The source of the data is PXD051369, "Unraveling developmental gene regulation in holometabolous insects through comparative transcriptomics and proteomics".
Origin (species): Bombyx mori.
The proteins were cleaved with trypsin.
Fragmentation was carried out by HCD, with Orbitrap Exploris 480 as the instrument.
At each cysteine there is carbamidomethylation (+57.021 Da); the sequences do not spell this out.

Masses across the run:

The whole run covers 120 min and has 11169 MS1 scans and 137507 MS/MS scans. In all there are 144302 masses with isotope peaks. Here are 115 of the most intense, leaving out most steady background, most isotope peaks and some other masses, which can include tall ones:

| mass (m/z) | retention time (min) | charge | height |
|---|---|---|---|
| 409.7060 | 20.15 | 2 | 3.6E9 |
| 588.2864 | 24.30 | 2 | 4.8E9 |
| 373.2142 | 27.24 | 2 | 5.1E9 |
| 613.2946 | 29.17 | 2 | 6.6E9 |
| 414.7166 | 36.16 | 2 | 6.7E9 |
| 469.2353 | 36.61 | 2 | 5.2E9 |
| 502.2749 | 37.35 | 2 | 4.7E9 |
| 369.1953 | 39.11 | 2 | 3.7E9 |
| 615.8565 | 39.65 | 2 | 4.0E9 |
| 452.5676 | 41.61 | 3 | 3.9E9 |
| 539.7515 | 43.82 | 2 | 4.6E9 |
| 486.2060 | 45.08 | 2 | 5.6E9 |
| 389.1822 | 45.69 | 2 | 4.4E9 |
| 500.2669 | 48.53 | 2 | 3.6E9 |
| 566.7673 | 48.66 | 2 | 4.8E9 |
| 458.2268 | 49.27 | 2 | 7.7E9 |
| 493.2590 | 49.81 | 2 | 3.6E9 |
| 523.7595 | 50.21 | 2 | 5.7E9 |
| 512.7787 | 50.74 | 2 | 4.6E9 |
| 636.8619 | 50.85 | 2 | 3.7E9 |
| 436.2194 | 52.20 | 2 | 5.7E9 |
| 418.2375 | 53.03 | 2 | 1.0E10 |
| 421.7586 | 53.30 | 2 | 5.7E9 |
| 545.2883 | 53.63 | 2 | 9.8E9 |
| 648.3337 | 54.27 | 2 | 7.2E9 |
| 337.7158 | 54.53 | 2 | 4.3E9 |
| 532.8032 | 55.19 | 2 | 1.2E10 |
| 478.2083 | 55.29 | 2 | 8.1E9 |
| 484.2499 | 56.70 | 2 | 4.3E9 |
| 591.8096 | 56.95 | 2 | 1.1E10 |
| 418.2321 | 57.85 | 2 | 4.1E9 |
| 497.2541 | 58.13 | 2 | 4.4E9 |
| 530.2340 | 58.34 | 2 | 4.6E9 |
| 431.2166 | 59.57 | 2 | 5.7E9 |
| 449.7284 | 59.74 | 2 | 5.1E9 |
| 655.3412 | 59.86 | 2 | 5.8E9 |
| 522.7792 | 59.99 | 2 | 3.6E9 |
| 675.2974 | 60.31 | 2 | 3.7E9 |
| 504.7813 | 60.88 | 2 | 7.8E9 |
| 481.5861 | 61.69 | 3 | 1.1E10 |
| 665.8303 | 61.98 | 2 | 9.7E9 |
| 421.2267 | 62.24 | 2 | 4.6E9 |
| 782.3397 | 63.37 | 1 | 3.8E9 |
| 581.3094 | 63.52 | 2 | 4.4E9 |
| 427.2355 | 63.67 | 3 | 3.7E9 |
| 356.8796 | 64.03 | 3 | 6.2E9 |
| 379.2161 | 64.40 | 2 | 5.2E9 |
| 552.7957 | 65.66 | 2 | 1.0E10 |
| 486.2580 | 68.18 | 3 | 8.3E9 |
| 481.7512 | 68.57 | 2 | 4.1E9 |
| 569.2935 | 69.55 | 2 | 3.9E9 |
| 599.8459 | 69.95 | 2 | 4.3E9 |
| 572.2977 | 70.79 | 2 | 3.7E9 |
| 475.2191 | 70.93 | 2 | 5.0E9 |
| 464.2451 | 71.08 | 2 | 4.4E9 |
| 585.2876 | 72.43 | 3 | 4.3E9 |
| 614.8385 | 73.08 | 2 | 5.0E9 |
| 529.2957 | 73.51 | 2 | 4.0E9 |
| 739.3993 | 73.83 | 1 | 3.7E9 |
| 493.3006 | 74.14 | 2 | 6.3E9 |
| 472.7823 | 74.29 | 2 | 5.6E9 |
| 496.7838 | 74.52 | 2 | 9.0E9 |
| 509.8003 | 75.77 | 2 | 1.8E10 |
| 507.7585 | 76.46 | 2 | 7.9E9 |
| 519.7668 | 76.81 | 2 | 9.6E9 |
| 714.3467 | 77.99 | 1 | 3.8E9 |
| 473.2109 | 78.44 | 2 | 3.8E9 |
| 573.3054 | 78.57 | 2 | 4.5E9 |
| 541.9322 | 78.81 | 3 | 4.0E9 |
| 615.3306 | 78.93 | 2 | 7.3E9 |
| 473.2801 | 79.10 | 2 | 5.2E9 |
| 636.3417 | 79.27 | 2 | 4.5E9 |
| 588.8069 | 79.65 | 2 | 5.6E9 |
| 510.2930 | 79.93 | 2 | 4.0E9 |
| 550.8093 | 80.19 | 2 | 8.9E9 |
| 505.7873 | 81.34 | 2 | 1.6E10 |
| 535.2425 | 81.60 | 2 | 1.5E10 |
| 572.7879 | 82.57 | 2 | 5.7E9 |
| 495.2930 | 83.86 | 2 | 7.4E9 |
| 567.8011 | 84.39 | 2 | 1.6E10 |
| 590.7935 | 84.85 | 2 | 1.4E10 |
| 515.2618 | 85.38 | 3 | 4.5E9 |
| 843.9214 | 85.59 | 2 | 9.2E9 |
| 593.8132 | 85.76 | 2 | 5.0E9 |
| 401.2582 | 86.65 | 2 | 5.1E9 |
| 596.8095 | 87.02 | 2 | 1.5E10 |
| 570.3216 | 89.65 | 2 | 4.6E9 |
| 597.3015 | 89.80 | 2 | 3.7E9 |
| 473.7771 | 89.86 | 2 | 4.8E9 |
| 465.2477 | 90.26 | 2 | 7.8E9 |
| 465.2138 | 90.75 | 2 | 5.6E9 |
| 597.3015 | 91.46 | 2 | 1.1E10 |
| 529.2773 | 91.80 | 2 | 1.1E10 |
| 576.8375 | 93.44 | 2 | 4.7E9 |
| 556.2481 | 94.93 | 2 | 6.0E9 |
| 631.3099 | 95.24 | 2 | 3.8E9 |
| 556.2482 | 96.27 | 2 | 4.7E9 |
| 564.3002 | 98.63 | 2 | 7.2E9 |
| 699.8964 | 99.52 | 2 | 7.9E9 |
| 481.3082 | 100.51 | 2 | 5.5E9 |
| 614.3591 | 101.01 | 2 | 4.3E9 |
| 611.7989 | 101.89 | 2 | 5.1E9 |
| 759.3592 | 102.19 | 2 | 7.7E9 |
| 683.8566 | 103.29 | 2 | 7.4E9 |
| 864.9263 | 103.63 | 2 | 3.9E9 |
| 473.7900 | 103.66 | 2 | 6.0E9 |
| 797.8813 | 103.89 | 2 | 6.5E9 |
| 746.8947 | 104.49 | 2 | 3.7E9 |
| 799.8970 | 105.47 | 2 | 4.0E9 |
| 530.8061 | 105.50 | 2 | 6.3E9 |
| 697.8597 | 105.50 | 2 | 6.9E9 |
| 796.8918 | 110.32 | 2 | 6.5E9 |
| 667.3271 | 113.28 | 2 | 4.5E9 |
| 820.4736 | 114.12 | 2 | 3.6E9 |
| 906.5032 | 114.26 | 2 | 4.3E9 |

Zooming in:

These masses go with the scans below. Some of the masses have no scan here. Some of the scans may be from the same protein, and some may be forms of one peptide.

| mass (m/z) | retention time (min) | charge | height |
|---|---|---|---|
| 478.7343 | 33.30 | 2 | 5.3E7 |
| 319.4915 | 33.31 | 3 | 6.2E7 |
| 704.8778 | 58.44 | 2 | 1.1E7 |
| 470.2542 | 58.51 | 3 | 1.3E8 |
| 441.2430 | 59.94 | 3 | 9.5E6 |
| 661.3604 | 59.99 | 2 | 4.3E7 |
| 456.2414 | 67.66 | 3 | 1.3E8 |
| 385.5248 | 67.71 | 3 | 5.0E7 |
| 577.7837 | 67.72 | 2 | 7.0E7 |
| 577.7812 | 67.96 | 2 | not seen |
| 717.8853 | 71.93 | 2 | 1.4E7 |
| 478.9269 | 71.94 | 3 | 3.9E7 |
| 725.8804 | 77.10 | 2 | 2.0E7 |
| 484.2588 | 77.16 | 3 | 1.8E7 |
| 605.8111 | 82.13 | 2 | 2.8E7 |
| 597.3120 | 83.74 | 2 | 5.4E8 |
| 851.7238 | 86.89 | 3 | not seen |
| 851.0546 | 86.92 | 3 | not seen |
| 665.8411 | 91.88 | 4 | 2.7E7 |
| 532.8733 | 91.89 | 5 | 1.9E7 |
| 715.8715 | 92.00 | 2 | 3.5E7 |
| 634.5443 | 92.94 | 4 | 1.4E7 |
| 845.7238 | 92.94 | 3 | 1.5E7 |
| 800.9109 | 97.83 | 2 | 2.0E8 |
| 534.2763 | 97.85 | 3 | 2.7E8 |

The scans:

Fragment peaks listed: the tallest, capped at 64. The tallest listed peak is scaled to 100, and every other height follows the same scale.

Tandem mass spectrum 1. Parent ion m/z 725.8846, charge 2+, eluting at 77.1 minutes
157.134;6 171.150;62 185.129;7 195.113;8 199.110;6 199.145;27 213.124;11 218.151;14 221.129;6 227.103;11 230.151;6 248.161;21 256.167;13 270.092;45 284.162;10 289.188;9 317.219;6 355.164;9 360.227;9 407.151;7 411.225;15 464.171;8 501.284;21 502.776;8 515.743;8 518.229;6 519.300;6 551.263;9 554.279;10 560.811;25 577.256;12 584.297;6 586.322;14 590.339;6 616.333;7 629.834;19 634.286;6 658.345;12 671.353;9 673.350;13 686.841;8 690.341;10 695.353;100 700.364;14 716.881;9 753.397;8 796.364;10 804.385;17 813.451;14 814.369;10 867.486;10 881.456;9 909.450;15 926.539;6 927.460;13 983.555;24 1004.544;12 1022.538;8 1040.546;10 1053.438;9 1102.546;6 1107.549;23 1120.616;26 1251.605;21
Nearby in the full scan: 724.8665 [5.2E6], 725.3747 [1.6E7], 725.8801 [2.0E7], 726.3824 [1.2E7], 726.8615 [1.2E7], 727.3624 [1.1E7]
Leading candidate: (ac)-LGAYHETLIYTK (likely, 70%)
Marked peaks: 248.161 [y2], 411.225 [y3], 867.486 [y7], 1004.544 [y8], 502.776 [y8(2+)], 213.124 [b2], 284.162 [b3], 814.369 [b7], 927.460 [b8], 1040.546 [b9], 230.151 [y2-18], 195.113 [b2-18], 796.364 [b7-18], 909.450 [b8-18], 1022.538 [b9-18], 185.129 [a2], 256.167 [a3], 716.881 [precursor-18(2+)]

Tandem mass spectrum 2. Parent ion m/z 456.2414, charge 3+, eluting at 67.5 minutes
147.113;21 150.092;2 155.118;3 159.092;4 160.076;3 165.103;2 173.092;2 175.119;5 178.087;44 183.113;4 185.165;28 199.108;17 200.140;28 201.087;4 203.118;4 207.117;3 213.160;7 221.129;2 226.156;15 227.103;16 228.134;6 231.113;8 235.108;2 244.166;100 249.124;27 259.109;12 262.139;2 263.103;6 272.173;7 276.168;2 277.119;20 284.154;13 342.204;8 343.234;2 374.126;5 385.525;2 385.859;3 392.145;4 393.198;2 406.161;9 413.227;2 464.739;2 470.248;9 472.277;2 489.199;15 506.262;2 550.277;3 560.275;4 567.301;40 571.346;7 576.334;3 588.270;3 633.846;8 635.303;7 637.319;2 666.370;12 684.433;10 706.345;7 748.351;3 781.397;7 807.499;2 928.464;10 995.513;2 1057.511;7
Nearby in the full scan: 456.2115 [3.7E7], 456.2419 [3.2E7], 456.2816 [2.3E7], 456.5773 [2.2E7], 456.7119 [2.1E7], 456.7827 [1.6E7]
Leading candidate: VIPEFDVPGHTR (confident, 99%)
Marked peaks: 175.119 [y1], 276.168 [y2], 413.227 [y3], 207.117 [y3(2+)], 470.248 [y4], 567.301 [y5], 284.154 [y5(2+)], 666.370 [y6], 781.397 [y7], 928.464 [y8], 464.739 [y8(2+)], 1057.511 [y9], 385.525 [y10(3+)], 213.160 [b2], 550.277 [y5-17], 185.165 [a2], 392.145 [EFD internal], 489.199 [PEFD internal], 588.270 [PEFDV internal], 385.859 [y10(3+) iso1]

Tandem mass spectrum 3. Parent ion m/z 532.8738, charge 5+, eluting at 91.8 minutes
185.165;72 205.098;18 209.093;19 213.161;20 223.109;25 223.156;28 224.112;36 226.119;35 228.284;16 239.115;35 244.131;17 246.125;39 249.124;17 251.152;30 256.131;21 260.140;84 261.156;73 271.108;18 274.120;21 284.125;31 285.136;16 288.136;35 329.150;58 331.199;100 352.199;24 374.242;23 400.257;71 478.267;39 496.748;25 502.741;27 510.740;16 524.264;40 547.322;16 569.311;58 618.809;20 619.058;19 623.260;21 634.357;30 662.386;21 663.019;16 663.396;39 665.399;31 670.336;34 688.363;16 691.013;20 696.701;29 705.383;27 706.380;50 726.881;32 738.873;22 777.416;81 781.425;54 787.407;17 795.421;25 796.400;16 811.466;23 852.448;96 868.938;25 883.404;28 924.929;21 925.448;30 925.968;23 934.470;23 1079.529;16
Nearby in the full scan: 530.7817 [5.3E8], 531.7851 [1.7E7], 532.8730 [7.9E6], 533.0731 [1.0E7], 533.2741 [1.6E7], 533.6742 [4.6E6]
Leading candidate: GLESWTHLFHLSDNRDQLHINK (probable, 90%)
Marked peaks: 261.156 [y2], 374.242 [y3], 569.311 [y9(2+)], 670.336 [y11(2+)], 726.881 [y12(2+)], 795.421 [y13(2+)], 868.938 [y14(2+)], 663.019 [y16(3+)], 696.701 [y17(3+)], 244.131 [y2-17]

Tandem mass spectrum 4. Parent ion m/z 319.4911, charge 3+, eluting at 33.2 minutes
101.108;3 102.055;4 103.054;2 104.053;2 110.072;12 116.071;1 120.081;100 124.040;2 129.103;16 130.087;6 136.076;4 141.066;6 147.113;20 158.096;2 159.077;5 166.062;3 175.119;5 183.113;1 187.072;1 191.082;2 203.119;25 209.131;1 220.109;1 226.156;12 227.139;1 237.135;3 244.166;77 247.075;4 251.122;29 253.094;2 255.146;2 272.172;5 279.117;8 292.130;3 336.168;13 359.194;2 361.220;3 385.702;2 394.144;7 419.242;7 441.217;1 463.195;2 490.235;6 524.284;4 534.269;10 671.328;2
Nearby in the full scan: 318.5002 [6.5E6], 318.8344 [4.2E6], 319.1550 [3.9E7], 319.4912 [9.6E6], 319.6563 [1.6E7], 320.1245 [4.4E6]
Leading candidate: GEVHDFPR (confident, 99%)
Marked peaks: 175.119 [y1], 272.172 [y2], 419.242 [y3], 534.269 [y4], 671.328 [y5], 336.168 [y5(2+)], 385.702 [y6(2+)], 187.072 [b2], 255.146 [y2-17], 441.217 [y7-18(2+)], 159.077 [a2], 102.055 [immonium E], 110.072 [immonium H], 120.081 [immonium F]

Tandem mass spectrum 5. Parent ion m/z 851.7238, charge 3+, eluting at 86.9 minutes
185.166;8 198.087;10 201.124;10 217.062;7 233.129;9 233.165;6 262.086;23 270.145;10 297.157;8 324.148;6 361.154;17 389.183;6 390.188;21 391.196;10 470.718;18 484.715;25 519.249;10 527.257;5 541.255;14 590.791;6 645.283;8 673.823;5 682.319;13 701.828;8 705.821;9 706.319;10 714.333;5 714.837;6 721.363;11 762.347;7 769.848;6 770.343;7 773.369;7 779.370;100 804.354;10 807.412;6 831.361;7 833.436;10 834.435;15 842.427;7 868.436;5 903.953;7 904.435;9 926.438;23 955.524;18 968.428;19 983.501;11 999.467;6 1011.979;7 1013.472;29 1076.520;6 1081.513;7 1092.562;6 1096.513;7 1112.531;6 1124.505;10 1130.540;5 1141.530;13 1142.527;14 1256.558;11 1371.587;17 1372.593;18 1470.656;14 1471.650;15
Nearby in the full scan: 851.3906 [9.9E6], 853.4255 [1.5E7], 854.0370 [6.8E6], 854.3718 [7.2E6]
Leading candidate: M(ox)NVFHWHIVDDQSFPYQSER isolated at M+2 (confident, 99%)
Marked peaks: 391.196 [y3], 519.249 [y4], 682.319 [y5], 779.370 [y6], 390.188 [y6(2+)], 926.438 [y7], 1013.472 [y8], 1141.530 [y9], 1256.558 [y10], 1371.587 [y11], 1470.656 [y12], 262.086 [b2], 361.154 [b3], 645.283 [b5], 831.361 [b6], 968.428 [b7], 484.715 [b7(2+)], 1081.513 [b8], 541.255 [b8(2+)], 590.791 [b9(2+)], 705.821 [b11(2+)], 769.848 [b12(2+)], 1124.505 [b18(2+)], 762.347 [y6-17], 198.087 [b2-64], 297.157 [b3-64], 804.354 [b13-18(2+)], 324.148 [HW internal], 389.183 [PYQ internal], 706.319 [b11(2+) iso1], 770.343 [b12(2+) iso1], 1142.527 [y9 iso1], 1372.593 [y11 iso1], 1471.650 [y12 iso1]

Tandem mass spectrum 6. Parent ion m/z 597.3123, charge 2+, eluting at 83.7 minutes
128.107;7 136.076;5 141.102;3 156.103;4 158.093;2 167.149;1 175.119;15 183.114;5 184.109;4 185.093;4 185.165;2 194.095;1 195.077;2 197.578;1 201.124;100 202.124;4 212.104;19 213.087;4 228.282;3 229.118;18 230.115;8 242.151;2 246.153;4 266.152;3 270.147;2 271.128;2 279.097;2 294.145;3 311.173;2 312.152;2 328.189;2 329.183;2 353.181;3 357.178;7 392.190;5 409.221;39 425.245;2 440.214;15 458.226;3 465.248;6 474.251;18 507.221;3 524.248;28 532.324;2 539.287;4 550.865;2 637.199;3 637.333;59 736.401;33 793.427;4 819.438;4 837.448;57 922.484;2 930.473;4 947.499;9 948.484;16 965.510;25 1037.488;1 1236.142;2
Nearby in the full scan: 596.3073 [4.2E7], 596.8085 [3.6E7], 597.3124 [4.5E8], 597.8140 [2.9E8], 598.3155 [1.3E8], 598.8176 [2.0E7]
Leading candidate: DIQTVIDYAR (confident, 99%)
Marked peaks: 175.119 [y1], 409.221 [y3], 524.248 [y4], 637.333 [y5], 736.401 [y6], 837.448 [y7], 965.510 [y8], 229.118 [b2], 357.178 [b3], 458.226 [b4], 158.093 [y1-17], 392.190 [y3-17], 507.221 [y4-17], 819.438 [y7-18], 947.499 [y8-18], 474.251 [y8-18(2+)], 440.214 [b4-18], 539.287 [b5-18], 201.124 [a2], 329.183 [a3], 212.104 [QT-18 internal], 230.115 [QT internal], 242.151 [IQ internal], 279.097 [DY internal], 328.189 [VID internal], 136.076 [immonium Y]

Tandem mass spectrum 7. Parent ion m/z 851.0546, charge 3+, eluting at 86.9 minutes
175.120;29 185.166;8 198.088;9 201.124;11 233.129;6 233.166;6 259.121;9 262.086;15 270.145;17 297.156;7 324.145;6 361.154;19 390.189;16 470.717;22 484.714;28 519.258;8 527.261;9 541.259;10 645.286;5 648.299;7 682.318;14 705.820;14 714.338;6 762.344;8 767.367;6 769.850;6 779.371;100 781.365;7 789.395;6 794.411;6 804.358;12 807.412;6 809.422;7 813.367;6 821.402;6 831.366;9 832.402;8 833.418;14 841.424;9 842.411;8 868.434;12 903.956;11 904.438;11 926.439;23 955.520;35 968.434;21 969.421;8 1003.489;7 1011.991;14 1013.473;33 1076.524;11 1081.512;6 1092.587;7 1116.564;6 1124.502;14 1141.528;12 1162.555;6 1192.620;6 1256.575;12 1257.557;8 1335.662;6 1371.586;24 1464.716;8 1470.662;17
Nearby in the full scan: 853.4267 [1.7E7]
Leading candidate: M(ox)NVFHWHIVDDQSFPYQSER (confident, 99%)
Marked peaks: 175.120 [y1], 519.258 [y4], 682.318 [y5], 779.371 [y6], 390.189 [y6(2+)], 926.439 [y7], 1013.473 [y8], 1141.528 [y9], 1256.575 [y10], 1371.586 [y11], 1470.662 [y12], 262.086 [b2], 361.154 [b3], 645.286 [b5], 831.366 [b6], 968.434 [b7], 484.714 [b7(2+)], 1081.512 [b8], 541.259 [b8(2+)], 648.299 [b10(2+)], 705.820 [b11(2+)], 769.850 [b12(2+)], 813.367 [b13(2+)], 1124.502 [b18(2+)], 762.344 [y6-17], 198.088 [b2-64], 297.156 [b3-64], 767.367 [b6-64], 1162.555 [b9-18], 804.358 [b13-18(2+)], 324.145 [HW internal]

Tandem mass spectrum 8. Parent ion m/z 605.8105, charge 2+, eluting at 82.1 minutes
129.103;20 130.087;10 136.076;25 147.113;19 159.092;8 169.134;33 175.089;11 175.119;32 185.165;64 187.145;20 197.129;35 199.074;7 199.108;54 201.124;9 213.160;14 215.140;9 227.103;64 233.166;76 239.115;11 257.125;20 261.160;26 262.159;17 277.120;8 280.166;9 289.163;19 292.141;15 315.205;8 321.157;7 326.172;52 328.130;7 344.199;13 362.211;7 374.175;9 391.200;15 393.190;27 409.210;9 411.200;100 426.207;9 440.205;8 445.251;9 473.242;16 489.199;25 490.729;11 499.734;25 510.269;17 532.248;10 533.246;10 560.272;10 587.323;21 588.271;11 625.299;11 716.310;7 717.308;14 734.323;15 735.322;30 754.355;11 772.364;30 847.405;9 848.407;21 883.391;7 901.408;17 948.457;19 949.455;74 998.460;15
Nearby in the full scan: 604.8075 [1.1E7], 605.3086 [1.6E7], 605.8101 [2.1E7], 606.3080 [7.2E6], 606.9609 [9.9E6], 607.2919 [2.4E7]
Relative to scan 2, the neutral mass is about 156.10 Da lighter. Recurring here: that scan's b2. Shifted by that mass: scan 2's y3 to 257.125 (y2 here), y5 to 411.200 (y4 here), y6 to 510.269 (y5 here), y7 to 625.299 (y6 here), y8 to 772.364 (y7 here).
Leading candidate: VIPEFDVPGHT (confident, 99%)
Marked peaks: 257.125 [y2], 411.200 [y4], 510.269 [y5], 625.299 [y6], 772.364 [y7], 901.408 [y8], 998.460 [y9], 499.734 [y9(2+)], 213.160 [b2], 239.115 [y2-18], 393.190 [y4-18], 754.355 [y7-18], 883.391 [y8-18], 490.729 [y9-18(2+)], 185.165 [a2], 292.141 [PGH internal], 374.175 [PEF internal], 489.199 [PEFD internal], 588.271 [PEFDV internal]

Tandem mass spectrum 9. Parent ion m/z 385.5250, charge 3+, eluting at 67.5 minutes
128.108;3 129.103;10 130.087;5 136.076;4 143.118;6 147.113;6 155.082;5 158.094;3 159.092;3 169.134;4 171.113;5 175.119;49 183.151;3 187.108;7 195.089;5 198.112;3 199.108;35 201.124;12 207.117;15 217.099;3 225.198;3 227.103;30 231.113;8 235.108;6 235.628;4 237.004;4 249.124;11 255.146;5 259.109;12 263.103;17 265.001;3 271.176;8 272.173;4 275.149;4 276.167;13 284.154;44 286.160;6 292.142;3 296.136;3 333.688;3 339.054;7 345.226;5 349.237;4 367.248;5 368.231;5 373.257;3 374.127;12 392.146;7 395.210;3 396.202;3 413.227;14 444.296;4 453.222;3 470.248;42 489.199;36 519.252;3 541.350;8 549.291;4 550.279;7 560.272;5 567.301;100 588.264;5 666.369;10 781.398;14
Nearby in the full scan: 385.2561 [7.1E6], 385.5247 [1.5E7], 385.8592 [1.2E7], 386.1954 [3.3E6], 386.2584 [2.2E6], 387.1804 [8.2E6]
Against scan 2, the neutral mass is about 212.15 Da lighter. Recurring here: scan 2's y2, y3, y3(2+), y4, y5, y5(2+), y6 and y7.
Leading candidate: PEFDVPGHTR (confident, 99%)
Marked peaks: 175.119 [y1], 276.167 [y2], 413.227 [y3], 207.117 [y3(2+)], 470.248 [y4], 235.628 [y4(2+)], 567.301 [y5], 284.154 [y5(2+)], 666.369 [y6], 333.688 [y6(2+)], 781.398 [y7], 227.103 [b2], 489.199 [b4], 588.264 [b5], 158.094 [y1-17], 396.202 [y3-17], 198.112 [y3-18(2+)], 453.222 [y4-17], 549.291 [y5-18], 550.279 [y5-17], 275.149 [y5-18(2+)], 199.108 [a2], 560.272 [a5], 155.082 [PG internal], 195.089 [GH internal], 235.108 [FD-28 internal], 263.103 [FD internal], 292.142 [PGH internal], 296.136 [GHT internal], 392.146 [EFD internal]

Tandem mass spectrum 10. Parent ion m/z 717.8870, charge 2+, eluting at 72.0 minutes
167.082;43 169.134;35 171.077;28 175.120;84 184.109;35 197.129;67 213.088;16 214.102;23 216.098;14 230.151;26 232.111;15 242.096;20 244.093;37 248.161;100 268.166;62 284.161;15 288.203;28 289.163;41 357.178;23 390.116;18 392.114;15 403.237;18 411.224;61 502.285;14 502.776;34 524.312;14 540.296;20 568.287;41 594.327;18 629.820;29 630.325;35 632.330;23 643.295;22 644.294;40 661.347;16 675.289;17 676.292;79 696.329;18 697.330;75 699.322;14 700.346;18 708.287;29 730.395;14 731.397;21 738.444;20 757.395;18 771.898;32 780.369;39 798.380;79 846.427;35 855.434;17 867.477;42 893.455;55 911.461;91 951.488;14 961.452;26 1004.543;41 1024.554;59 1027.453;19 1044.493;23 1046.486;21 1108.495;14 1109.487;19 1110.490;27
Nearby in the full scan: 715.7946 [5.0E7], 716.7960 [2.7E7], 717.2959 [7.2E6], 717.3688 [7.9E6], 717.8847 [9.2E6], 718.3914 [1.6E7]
Leading candidate: (+26)-LGAYHETLIYTK (likely, 75%)
Marked peaks: 248.161 [y2], 411.224 [y3], 524.312 [y4], 738.444 [y6], 867.477 [y7], 1004.543 [y8], 502.776 [y8(2+)], 197.129 [b2], 268.166 [b3], 568.287 [b5], 697.330 [b6], 798.380 [b7], 911.461 [b8], 1024.554 [b9], 230.151 [y2-18], 780.369 [b7-18], 893.455 [b8-18], 169.134 [a2], 540.296 [a5]

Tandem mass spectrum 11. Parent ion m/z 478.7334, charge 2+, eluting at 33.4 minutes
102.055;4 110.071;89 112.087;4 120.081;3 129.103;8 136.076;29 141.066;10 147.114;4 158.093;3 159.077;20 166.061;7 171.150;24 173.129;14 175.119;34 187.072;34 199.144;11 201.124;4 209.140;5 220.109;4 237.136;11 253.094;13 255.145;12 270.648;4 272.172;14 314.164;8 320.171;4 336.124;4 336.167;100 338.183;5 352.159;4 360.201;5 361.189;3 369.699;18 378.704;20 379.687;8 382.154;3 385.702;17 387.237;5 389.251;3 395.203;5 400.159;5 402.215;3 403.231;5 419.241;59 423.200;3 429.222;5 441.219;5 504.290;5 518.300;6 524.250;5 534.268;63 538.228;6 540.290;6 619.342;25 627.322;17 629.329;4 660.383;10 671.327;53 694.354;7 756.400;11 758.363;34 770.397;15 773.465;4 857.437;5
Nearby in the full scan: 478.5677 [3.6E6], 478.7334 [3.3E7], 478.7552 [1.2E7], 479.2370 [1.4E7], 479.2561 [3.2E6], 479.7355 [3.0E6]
Same neutral mass as scan 4, at another charge and at about the same time. The peaks in common include scan 4's b2, y1, y2, y3, y4, y5, y5(2+) and y6(2+).
Leading candidate: GEVHDFPR (confident, 99%)
Marked peaks: 175.119 [y1], 272.172 [y2], 419.241 [y3], 534.268 [y4], 671.327 [y5], 336.167 [y5(2+)], 770.397 [y6], 385.702 [y6(2+)], 187.072 [b2], 423.200 [b4], 538.228 [b5], 158.093 [y1-17], 255.145 [y2-17], 402.215 [y3-17], 441.219 [y7-18(2+)], 159.077 [a2], 395.203 [a4], 209.140 [VH-28 internal], 237.136 [VH internal], 253.094 [HD internal], 352.159 [VHD internal], 400.159 [HDF internal], 102.055 [immonium E], 110.071 [immonium H], 112.087 [immonium R-17], 120.081 [immonium F]

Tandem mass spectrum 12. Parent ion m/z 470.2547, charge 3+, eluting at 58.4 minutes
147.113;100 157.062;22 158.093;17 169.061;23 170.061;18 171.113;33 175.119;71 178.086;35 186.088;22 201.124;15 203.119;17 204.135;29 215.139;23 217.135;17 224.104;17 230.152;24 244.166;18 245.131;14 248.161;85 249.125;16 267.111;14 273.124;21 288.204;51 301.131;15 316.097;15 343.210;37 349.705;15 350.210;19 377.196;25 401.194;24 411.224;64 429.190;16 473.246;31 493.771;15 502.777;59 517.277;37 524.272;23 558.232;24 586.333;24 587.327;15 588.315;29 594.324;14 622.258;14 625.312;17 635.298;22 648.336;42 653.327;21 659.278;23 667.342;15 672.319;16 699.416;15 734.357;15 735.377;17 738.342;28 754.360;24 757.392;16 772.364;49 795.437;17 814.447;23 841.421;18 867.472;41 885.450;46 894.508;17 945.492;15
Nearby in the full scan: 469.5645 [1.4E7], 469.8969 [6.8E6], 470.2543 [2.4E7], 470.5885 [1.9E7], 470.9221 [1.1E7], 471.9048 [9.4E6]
Leading candidate: LGAYHETLIYTK (confident, 99%)
Marked peaks: 147.113 [y1], 248.161 [y2], 411.224 [y3], 502.777 [y8(2+)], 648.336 [y11(2+)], 171.113 [b2], 772.364 [b7], 885.450 [b8], 230.152 [y2-18], 493.771 [y8-18(2+)], 754.360 [b7-18], 429.190 [GAYH internal]
Probably mixed in: ANEFMDLDKPAR (3+), giving 175.119 [y1], 186.088 [b2], 343.210 [y3], 586.333 [y5], 699.416 [y6], 814.447 [y7]

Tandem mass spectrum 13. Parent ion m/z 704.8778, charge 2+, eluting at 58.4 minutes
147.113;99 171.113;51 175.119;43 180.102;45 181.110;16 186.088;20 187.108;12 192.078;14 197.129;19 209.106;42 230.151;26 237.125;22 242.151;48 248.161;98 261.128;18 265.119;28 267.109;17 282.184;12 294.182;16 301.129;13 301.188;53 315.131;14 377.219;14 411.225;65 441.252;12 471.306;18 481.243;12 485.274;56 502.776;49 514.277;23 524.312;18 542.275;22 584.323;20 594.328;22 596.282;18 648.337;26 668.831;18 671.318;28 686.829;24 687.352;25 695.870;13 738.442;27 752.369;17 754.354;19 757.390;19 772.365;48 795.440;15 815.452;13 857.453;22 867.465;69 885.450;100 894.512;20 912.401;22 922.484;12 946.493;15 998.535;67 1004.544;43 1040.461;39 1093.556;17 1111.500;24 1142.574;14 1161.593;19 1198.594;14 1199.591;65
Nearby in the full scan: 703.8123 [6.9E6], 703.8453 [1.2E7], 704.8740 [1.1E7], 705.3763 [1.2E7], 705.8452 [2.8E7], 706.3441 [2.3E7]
The same neutral mass as scan 12, at another charge and at about the same time. The peaks in common include scan 12's b2, b7, b8, y1, y2, y3, y8(2+) and y11(2+).
Leading candidate: LGAYHETLIYTK (confident, 99%)
Marked peaks: 147.113 [y1], 248.161 [y2], 411.225 [y3], 524.312 [y4], 738.442 [y6], 1004.544 [y8], 502.776 [y8(2+)], 648.337 [y11(2+)], 171.113 [b2], 242.151 [b3], 542.275 [b5], 671.318 [b6], 772.365 [b7], 885.450 [b8], 998.535 [b9], 1161.593 [b10], 230.151 [y2-18], 754.354 [b7-18], 514.277 [a5], 857.453 [a8], 695.870 [precursor-18(2+)], 237.125 [YT-28 internal], 265.119 [YT internal], 267.109 [HE internal], 301.129 [YH internal], 481.243 [HETL internal]

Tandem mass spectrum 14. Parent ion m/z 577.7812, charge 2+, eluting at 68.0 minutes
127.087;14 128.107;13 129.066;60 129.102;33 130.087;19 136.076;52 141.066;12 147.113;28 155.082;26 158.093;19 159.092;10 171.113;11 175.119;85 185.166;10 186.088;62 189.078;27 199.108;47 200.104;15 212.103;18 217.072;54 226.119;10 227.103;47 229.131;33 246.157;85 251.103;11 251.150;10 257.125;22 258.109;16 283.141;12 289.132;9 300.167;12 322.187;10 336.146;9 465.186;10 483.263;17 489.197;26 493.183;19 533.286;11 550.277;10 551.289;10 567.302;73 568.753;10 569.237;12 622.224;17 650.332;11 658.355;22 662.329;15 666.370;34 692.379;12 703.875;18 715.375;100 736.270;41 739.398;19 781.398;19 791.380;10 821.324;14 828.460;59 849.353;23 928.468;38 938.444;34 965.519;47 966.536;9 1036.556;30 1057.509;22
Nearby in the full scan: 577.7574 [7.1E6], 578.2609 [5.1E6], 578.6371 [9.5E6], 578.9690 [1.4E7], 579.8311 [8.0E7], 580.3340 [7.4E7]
Same neutral mass as scan 9, at another charge and at about the same time. Shared peaks include scan 9's b2, b4, y1, y5, y6 and y7.
Leading candidate: PEFDVPGHTR (confident, 99%)
Marked peaks: 175.119 [y1], 567.302 [y5], 666.370 [y6], 781.398 [y7], 928.468 [y8], 1057.509 [y9], 227.103 [b2], 489.197 [b4], 158.093 [y1-17], 550.277 [y5-17], 199.108 [a2]

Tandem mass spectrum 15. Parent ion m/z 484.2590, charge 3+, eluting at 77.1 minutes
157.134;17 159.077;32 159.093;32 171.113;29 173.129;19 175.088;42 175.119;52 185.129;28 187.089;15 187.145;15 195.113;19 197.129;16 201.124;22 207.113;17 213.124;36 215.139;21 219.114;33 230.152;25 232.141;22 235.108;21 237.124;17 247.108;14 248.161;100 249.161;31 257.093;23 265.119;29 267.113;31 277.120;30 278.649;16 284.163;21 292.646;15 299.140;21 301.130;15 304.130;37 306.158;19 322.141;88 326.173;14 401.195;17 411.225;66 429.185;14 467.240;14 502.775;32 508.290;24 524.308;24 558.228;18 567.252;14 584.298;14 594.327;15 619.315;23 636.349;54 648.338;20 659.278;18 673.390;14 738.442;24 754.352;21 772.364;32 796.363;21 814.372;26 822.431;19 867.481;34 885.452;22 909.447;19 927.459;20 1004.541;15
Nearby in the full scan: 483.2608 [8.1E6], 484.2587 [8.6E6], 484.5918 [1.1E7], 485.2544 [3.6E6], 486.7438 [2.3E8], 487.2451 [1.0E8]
Relative to scan 12, this peptide measures about 42.01 Da heavier. The peaks in common include scan 12's y2, y3, y8(2+) and y11(2+). Moved by the same mass: that scan's b2 to 213.124, b7 to 814.372, b8 to 927.459.
Leading candidate: (ac)-LGAYHETLIYTK (likely, 80%)
Marked peaks: 248.161 [y2], 411.225 [y3], 524.308 [y4], 738.442 [y6], 867.481 [y7], 1004.541 [y8], 502.775 [y8(2+)], 648.338 [y11(2+)], 213.124 [b2], 284.163 [b3], 292.646 [b5(2+)], 814.372 [b7], 927.459 [b8], 230.152 [y2-18], 195.113 [b2-18], 796.363 [b7-18], 909.447 [b8-18], 185.129 [a2]

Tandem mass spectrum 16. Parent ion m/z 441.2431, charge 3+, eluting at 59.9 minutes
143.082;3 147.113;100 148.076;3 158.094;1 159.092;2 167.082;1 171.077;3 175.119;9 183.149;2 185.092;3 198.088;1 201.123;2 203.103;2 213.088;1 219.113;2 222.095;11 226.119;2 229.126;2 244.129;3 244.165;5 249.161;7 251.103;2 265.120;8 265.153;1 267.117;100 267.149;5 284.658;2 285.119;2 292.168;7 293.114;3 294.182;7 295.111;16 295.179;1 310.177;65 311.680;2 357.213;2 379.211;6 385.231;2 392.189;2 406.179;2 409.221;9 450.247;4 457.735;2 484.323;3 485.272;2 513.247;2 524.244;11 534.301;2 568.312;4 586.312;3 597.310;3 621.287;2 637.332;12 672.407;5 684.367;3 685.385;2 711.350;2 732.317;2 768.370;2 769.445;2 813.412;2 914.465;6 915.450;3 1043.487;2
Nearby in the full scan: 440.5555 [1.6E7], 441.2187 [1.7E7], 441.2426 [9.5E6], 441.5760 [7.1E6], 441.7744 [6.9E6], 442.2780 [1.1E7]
Leading candidate: not identified

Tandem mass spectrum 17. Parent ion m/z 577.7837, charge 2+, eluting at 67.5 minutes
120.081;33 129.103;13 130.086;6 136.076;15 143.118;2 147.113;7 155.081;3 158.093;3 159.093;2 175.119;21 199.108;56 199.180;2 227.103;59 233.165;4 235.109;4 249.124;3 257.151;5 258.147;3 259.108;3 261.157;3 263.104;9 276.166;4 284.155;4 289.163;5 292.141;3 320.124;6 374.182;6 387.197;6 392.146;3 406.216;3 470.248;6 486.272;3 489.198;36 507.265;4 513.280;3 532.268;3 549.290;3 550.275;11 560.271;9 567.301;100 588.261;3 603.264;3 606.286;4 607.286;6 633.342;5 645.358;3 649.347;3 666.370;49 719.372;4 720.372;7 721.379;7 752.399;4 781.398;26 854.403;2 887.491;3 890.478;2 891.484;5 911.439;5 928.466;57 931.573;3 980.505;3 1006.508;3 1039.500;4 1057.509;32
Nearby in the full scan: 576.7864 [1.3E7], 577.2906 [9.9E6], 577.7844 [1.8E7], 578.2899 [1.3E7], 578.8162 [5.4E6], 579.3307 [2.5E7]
Same neutral mass as scan 9, at another charge and at about the same time. Recurring here: scan 9's b4, y1, y2, y4, y5, y5(2+), y6 and y7.
Leading candidate: PEFDVPGHTR (confident, 99%)
Marked peaks: 175.119 [y1], 276.166 [y2], 470.248 [y4], 567.301 [y5], 284.155 [y5(2+)], 666.370 [y6], 781.398 [y7], 928.466 [y8], 1057.509 [y9], 227.103 [b2], 489.198 [b4], 158.093 [y1-17], 549.290 [y5-18], 550.275 [y5-17], 649.347 [y6-17], 911.439 [y8-17], 1039.500 [y9-18], 199.108 [a2], 155.081 [PG internal], 235.109 [FD-28 internal], 263.104 [FD internal], 292.141 [PGH internal], 392.146 [EFD internal], 120.081 [immonium F]

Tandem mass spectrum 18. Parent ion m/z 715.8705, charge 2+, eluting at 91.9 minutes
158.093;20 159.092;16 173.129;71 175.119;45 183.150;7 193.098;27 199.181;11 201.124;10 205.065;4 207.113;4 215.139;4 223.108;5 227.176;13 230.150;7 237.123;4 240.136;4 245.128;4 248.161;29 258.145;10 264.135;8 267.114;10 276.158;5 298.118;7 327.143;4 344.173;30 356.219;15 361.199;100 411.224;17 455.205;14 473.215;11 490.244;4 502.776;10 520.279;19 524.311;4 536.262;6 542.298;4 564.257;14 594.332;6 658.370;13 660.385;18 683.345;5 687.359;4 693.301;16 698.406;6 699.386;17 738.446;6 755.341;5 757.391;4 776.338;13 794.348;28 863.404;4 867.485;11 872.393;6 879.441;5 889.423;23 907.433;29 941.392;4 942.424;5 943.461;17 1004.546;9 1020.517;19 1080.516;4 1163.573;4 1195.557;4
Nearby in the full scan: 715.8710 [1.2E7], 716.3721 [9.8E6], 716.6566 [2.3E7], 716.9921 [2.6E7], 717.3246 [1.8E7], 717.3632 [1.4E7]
Leading candidate: unidentified

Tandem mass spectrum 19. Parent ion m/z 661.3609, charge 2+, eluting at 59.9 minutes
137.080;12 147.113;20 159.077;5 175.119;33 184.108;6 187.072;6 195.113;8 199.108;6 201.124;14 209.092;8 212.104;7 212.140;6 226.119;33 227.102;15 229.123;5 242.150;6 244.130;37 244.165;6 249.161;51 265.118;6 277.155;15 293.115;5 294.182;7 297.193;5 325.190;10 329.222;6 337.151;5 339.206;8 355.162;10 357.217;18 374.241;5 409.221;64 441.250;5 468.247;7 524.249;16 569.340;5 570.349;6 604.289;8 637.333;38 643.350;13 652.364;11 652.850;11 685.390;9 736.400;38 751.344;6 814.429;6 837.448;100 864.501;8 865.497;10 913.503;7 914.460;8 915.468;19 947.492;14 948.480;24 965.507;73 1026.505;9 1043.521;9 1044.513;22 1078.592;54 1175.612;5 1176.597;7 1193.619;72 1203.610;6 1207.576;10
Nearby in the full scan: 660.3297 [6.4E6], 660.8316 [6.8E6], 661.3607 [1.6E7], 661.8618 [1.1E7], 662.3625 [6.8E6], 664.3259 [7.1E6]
Against scan 6, this peptide measures about 128.10 Da heavier. The peaks in common include scan 6's y1, y3, y4, y5, y6, y7 and y8. Moved by the same mass: that scan's b2 to 357.217 (b3 here).
Leading candidate: KDIQTVIDYAR (confident, 99%)
Marked peaks: 175.119 [y1], 409.221 [y3], 524.249 [y4], 637.333 [y5], 736.400 [y6], 837.448 [y7], 965.507 [y8], 1078.592 [y9], 1193.619 [y10], 244.130 [b2], 357.217 [b3], 685.390 [b6], 913.503 [b8], 947.492 [y8-18], 948.480 [y8-17], 1175.612 [y10-18], 1176.597 [y10-17], 226.119 [b2-18], 227.102 [b2-17], 339.206 [b3-18], 468.247 [b4-17], 329.222 [a3], 652.850 [precursor-17(2+)], 201.124 [TV internal], 242.150 [IQ internal]

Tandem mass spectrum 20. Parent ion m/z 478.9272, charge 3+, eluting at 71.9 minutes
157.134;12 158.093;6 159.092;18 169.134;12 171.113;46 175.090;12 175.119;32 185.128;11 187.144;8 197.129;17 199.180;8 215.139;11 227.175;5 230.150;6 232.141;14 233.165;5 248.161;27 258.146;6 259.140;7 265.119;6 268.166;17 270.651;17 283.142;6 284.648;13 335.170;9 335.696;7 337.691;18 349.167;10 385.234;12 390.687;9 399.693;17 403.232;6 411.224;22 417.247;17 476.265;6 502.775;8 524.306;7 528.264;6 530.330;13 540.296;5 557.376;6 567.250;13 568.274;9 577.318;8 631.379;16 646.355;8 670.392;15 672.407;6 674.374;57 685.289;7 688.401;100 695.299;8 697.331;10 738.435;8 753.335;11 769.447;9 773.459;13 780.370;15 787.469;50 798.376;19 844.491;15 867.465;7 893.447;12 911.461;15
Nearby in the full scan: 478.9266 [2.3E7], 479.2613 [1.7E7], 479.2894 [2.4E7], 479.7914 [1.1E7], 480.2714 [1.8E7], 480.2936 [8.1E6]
Compared with scan 12, this peptide measures about 26.02 Da heavier. The peaks in common include scan 12's y2, y3 and y8(2+). Moved by the same mass: scan 12's b2 to 197.129, b7 to 798.376, b8 to 911.461.
Leading candidate: (+26)-LGAYHETLIYTK (likely, 75%)
Marked peaks: 248.161 [y2], 411.224 [y3], 524.306 [y4], 738.435 [y6], 502.775 [y8(2+)], 197.129 [b2], 268.166 [b3], 284.648 [b5(2+)], 697.331 [b6], 349.167 [b6(2+)], 798.376 [b7], 399.693 [b7(2+)], 911.461 [b8], 230.150 [y2-18], 780.370 [b7-18], 390.687 [b7-18(2+)], 893.447 [b8-18], 169.134 [a2]

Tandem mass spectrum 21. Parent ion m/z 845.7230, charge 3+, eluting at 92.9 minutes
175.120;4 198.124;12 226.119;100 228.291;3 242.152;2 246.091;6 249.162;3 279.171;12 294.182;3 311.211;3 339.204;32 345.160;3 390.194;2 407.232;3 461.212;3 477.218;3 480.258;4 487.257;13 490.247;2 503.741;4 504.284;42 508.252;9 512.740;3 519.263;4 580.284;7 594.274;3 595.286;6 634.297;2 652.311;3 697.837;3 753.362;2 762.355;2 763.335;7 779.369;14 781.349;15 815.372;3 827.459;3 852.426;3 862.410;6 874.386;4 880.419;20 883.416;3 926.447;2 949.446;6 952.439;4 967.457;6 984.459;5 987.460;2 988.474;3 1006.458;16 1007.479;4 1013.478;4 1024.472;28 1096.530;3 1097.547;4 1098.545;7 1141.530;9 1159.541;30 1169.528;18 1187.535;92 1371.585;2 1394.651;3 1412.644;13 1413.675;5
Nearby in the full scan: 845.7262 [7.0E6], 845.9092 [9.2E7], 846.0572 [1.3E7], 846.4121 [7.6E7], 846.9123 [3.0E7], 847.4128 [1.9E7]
Compared with scan 7, this peptide measures about 15.99 Da lighter. The peaks in common include that scan's y1, y4, y6, y6(2+), y7, y8, y9 and y11. Moved by the same mass, divided by the ion's charge: that scan's b2 to 246.091, b3 to 345.160, b6 to 815.372, b7 to 952.439, b11(2+) to 697.837.
Leading candidate: MNVFHWHIVDDQSFPYQSER (probable, 90%)
Marked peaks: 175.120 [y1], 519.263 [y4], 779.369 [y6], 390.194 [y6(2+)], 926.447 [y7], 1013.478 [y8], 1141.530 [y9], 1371.585 [y11], 246.091 [b2], 345.160 [b3], 815.372 [b6], 952.439 [b7], 1394.651 [b11], 697.837 [b11(2+)], 762.355 [y6-17]

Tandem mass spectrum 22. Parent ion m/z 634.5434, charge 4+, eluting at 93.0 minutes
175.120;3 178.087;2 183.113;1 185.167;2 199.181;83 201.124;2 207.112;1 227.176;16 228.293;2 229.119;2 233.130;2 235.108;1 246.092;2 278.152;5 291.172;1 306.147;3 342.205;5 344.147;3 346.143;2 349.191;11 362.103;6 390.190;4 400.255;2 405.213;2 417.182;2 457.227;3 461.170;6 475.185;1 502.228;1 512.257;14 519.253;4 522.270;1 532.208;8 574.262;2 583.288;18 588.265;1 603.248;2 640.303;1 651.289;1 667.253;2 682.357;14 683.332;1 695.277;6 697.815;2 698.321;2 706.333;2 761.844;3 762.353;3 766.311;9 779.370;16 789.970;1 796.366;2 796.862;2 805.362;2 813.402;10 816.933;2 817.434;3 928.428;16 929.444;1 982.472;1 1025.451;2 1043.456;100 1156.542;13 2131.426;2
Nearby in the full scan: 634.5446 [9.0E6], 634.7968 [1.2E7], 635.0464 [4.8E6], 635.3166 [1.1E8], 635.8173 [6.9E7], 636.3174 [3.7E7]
Same neutral mass as scan 21, at another charge and at about the same time. Recurring here: that scan's b2, y1, y4, y6 and y6(2+).
Leading candidate: MNVFHWHIVDDQSFPYQSER (probable, 90%)
Marked peaks: 175.120 [y1], 519.253 [y4], 779.370 [y6], 390.190 [y6(2+)], 574.262 [y14(3+)], 246.092 [b2], 640.303 [b10(2+)], 697.815 [b11(2+)], 761.844 [b12(2+)], 805.362 [b13(2+)], 502.228 [y4-17], 762.353 [y6-17], 306.147 [b5-18(2+)], 796.366 [b13-18(2+)], 796.862 [b13-17(2+)], 698.321 [b11(2+) iso1]
Probably mixed in: LIDDMVAYAMK (2+), giving 227.176 [b2], 278.152 [y2], 342.205 [b3], 349.191 [y3], 457.227 [b4], 512.257 [y4], 583.288 [y5], 682.357 [y6], 813.402 [y7], 928.428 [y8], 1043.456 [y9], 1156.542 [y10]

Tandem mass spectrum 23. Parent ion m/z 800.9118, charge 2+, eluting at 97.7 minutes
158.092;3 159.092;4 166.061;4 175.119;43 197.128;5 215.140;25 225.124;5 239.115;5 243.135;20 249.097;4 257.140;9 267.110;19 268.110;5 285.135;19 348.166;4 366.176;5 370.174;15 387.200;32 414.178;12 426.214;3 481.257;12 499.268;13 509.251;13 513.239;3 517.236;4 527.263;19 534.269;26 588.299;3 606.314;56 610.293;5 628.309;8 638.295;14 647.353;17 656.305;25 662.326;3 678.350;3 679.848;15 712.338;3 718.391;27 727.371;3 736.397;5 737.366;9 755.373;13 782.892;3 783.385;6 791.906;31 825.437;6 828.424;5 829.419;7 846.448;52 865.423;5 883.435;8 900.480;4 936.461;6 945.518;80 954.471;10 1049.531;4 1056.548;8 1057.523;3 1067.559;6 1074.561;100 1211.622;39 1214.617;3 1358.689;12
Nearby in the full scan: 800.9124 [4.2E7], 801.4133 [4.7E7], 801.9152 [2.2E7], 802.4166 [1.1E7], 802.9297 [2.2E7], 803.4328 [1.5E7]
Leading candidate: ELFHEVQALFPDR (confident, 99%)
Marked peaks: 175.119 [y1], 387.200 [y3], 534.269 [y4], 647.353 [y5], 718.391 [y6], 846.448 [y7], 945.518 [y8], 1074.561 [y9], 1211.622 [y10], 606.314 [y10(2+)], 1358.689 [y11], 679.848 [y11(2+)], 736.397 [y12(2+)], 243.135 [b2], 527.263 [b4], 656.305 [b5], 755.373 [b6], 883.435 [b7], 954.471 [b8], 1067.559 [b9], 1214.617 [b10], 158.092 [y1-17], 370.174 [y3-17], 829.419 [y7-17], 1056.548 [y9-18], 225.124 [b2-18], 509.251 [b4-18], 638.295 [b5-18], 737.366 [b6-18], 865.423 [b7-18], 936.461 [b8-18], 215.140 [a2], 499.268 [a4], 628.309 [a5], 791.906 [precursor-18(2+)], 239.115 [HE-28 internal], 249.097 [HE-18 internal], 257.140 [FH-28 internal], 267.110 [HE internal], 285.135 [FH internal], 348.166 [HEV-18 internal], 366.176 [HEV internal], 414.178 [FHE internal]

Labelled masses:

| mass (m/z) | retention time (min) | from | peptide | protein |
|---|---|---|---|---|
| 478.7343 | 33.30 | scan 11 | GEVHDFPR | BmGlcNAcase2 |
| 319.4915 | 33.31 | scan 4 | GEVHDFPR | BmGlcNAcase2 |
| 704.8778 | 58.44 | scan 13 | LGAYHETLIYTK | BmGlcNAcase2 |
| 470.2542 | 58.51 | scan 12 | LGAYHETLIYTK | BmGlcNAcase2 |
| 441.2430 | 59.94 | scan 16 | unlabelled | - |
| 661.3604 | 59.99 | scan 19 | KDIQTVIDYAR | BmGlcNAcase2 |
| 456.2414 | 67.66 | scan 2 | VIPEFDVPGHTR | BmGlcNAcase2 |
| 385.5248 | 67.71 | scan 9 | PEFDVPGHTR | BmGlcNAcase2 |
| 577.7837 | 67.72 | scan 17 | PEFDVPGHTR | BmGlcNAcase2 |
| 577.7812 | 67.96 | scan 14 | PEFDVPGHTR | BmGlcNAcase2 |
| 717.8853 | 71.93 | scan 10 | (+26)-LGAYHETLIYTK (uncertain) | BmGlcNAcase2, if the peptide is right |
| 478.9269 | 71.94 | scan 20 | (+26)-LGAYHETLIYTK (uncertain) | BmGlcNAcase2, if the peptide is right |
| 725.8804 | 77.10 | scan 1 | (ac)-LGAYHETLIYTK (uncertain) | BmGlcNAcase2, if the peptide is right |
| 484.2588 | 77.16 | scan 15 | (ac)-LGAYHETLIYTK (uncertain) | BmGlcNAcase2, if the peptide is right |
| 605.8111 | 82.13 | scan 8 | VIPEFDVPGHT | BmGlcNAcase2 |
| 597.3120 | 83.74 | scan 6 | DIQTVIDYAR | BmGlcNAcase2 |
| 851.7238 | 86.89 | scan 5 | M(ox)NVFHWHIVDDQSFPYQSER isolated at M+2 | BmGlcNAcase2 |
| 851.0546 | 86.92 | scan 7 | M(ox)NVFHWHIVDDQSFPYQSER | BmGlcNAcase2 |
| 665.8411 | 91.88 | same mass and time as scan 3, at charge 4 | GLESWTHLFHLSDNRDQLHINK | BmGlcNAcase2 |
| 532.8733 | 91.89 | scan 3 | GLESWTHLFHLSDNRDQLHINK | BmGlcNAcase2 |
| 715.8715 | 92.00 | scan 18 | unlabelled | - |
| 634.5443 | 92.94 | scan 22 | MNVFHWHIVDDQSFPYQSER | BmGlcNAcase2 |
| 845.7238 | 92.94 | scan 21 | MNVFHWHIVDDQSFPYQSER | BmGlcNAcase2 |
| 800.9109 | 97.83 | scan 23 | ELFHEVQALFPDR | BmGlcNAcase2 |
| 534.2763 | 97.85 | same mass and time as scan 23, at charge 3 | ELFHEVQALFPDR | BmGlcNAcase2 |

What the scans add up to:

- Scans 2, 3, 4, 5, 6, 7, 8, 9, 11, 12, 13, 14, 17, 19, 21, 22 and 23: 10 peptides of Beta-hexosaminidase (BmGlcNAcase2, A4PHN7). These scans cover residues 152-181, 213-232, 239-261, 267-278 and 317-329 of its 536 residues. Scans 1, 10, 15 and 20 may belong here too.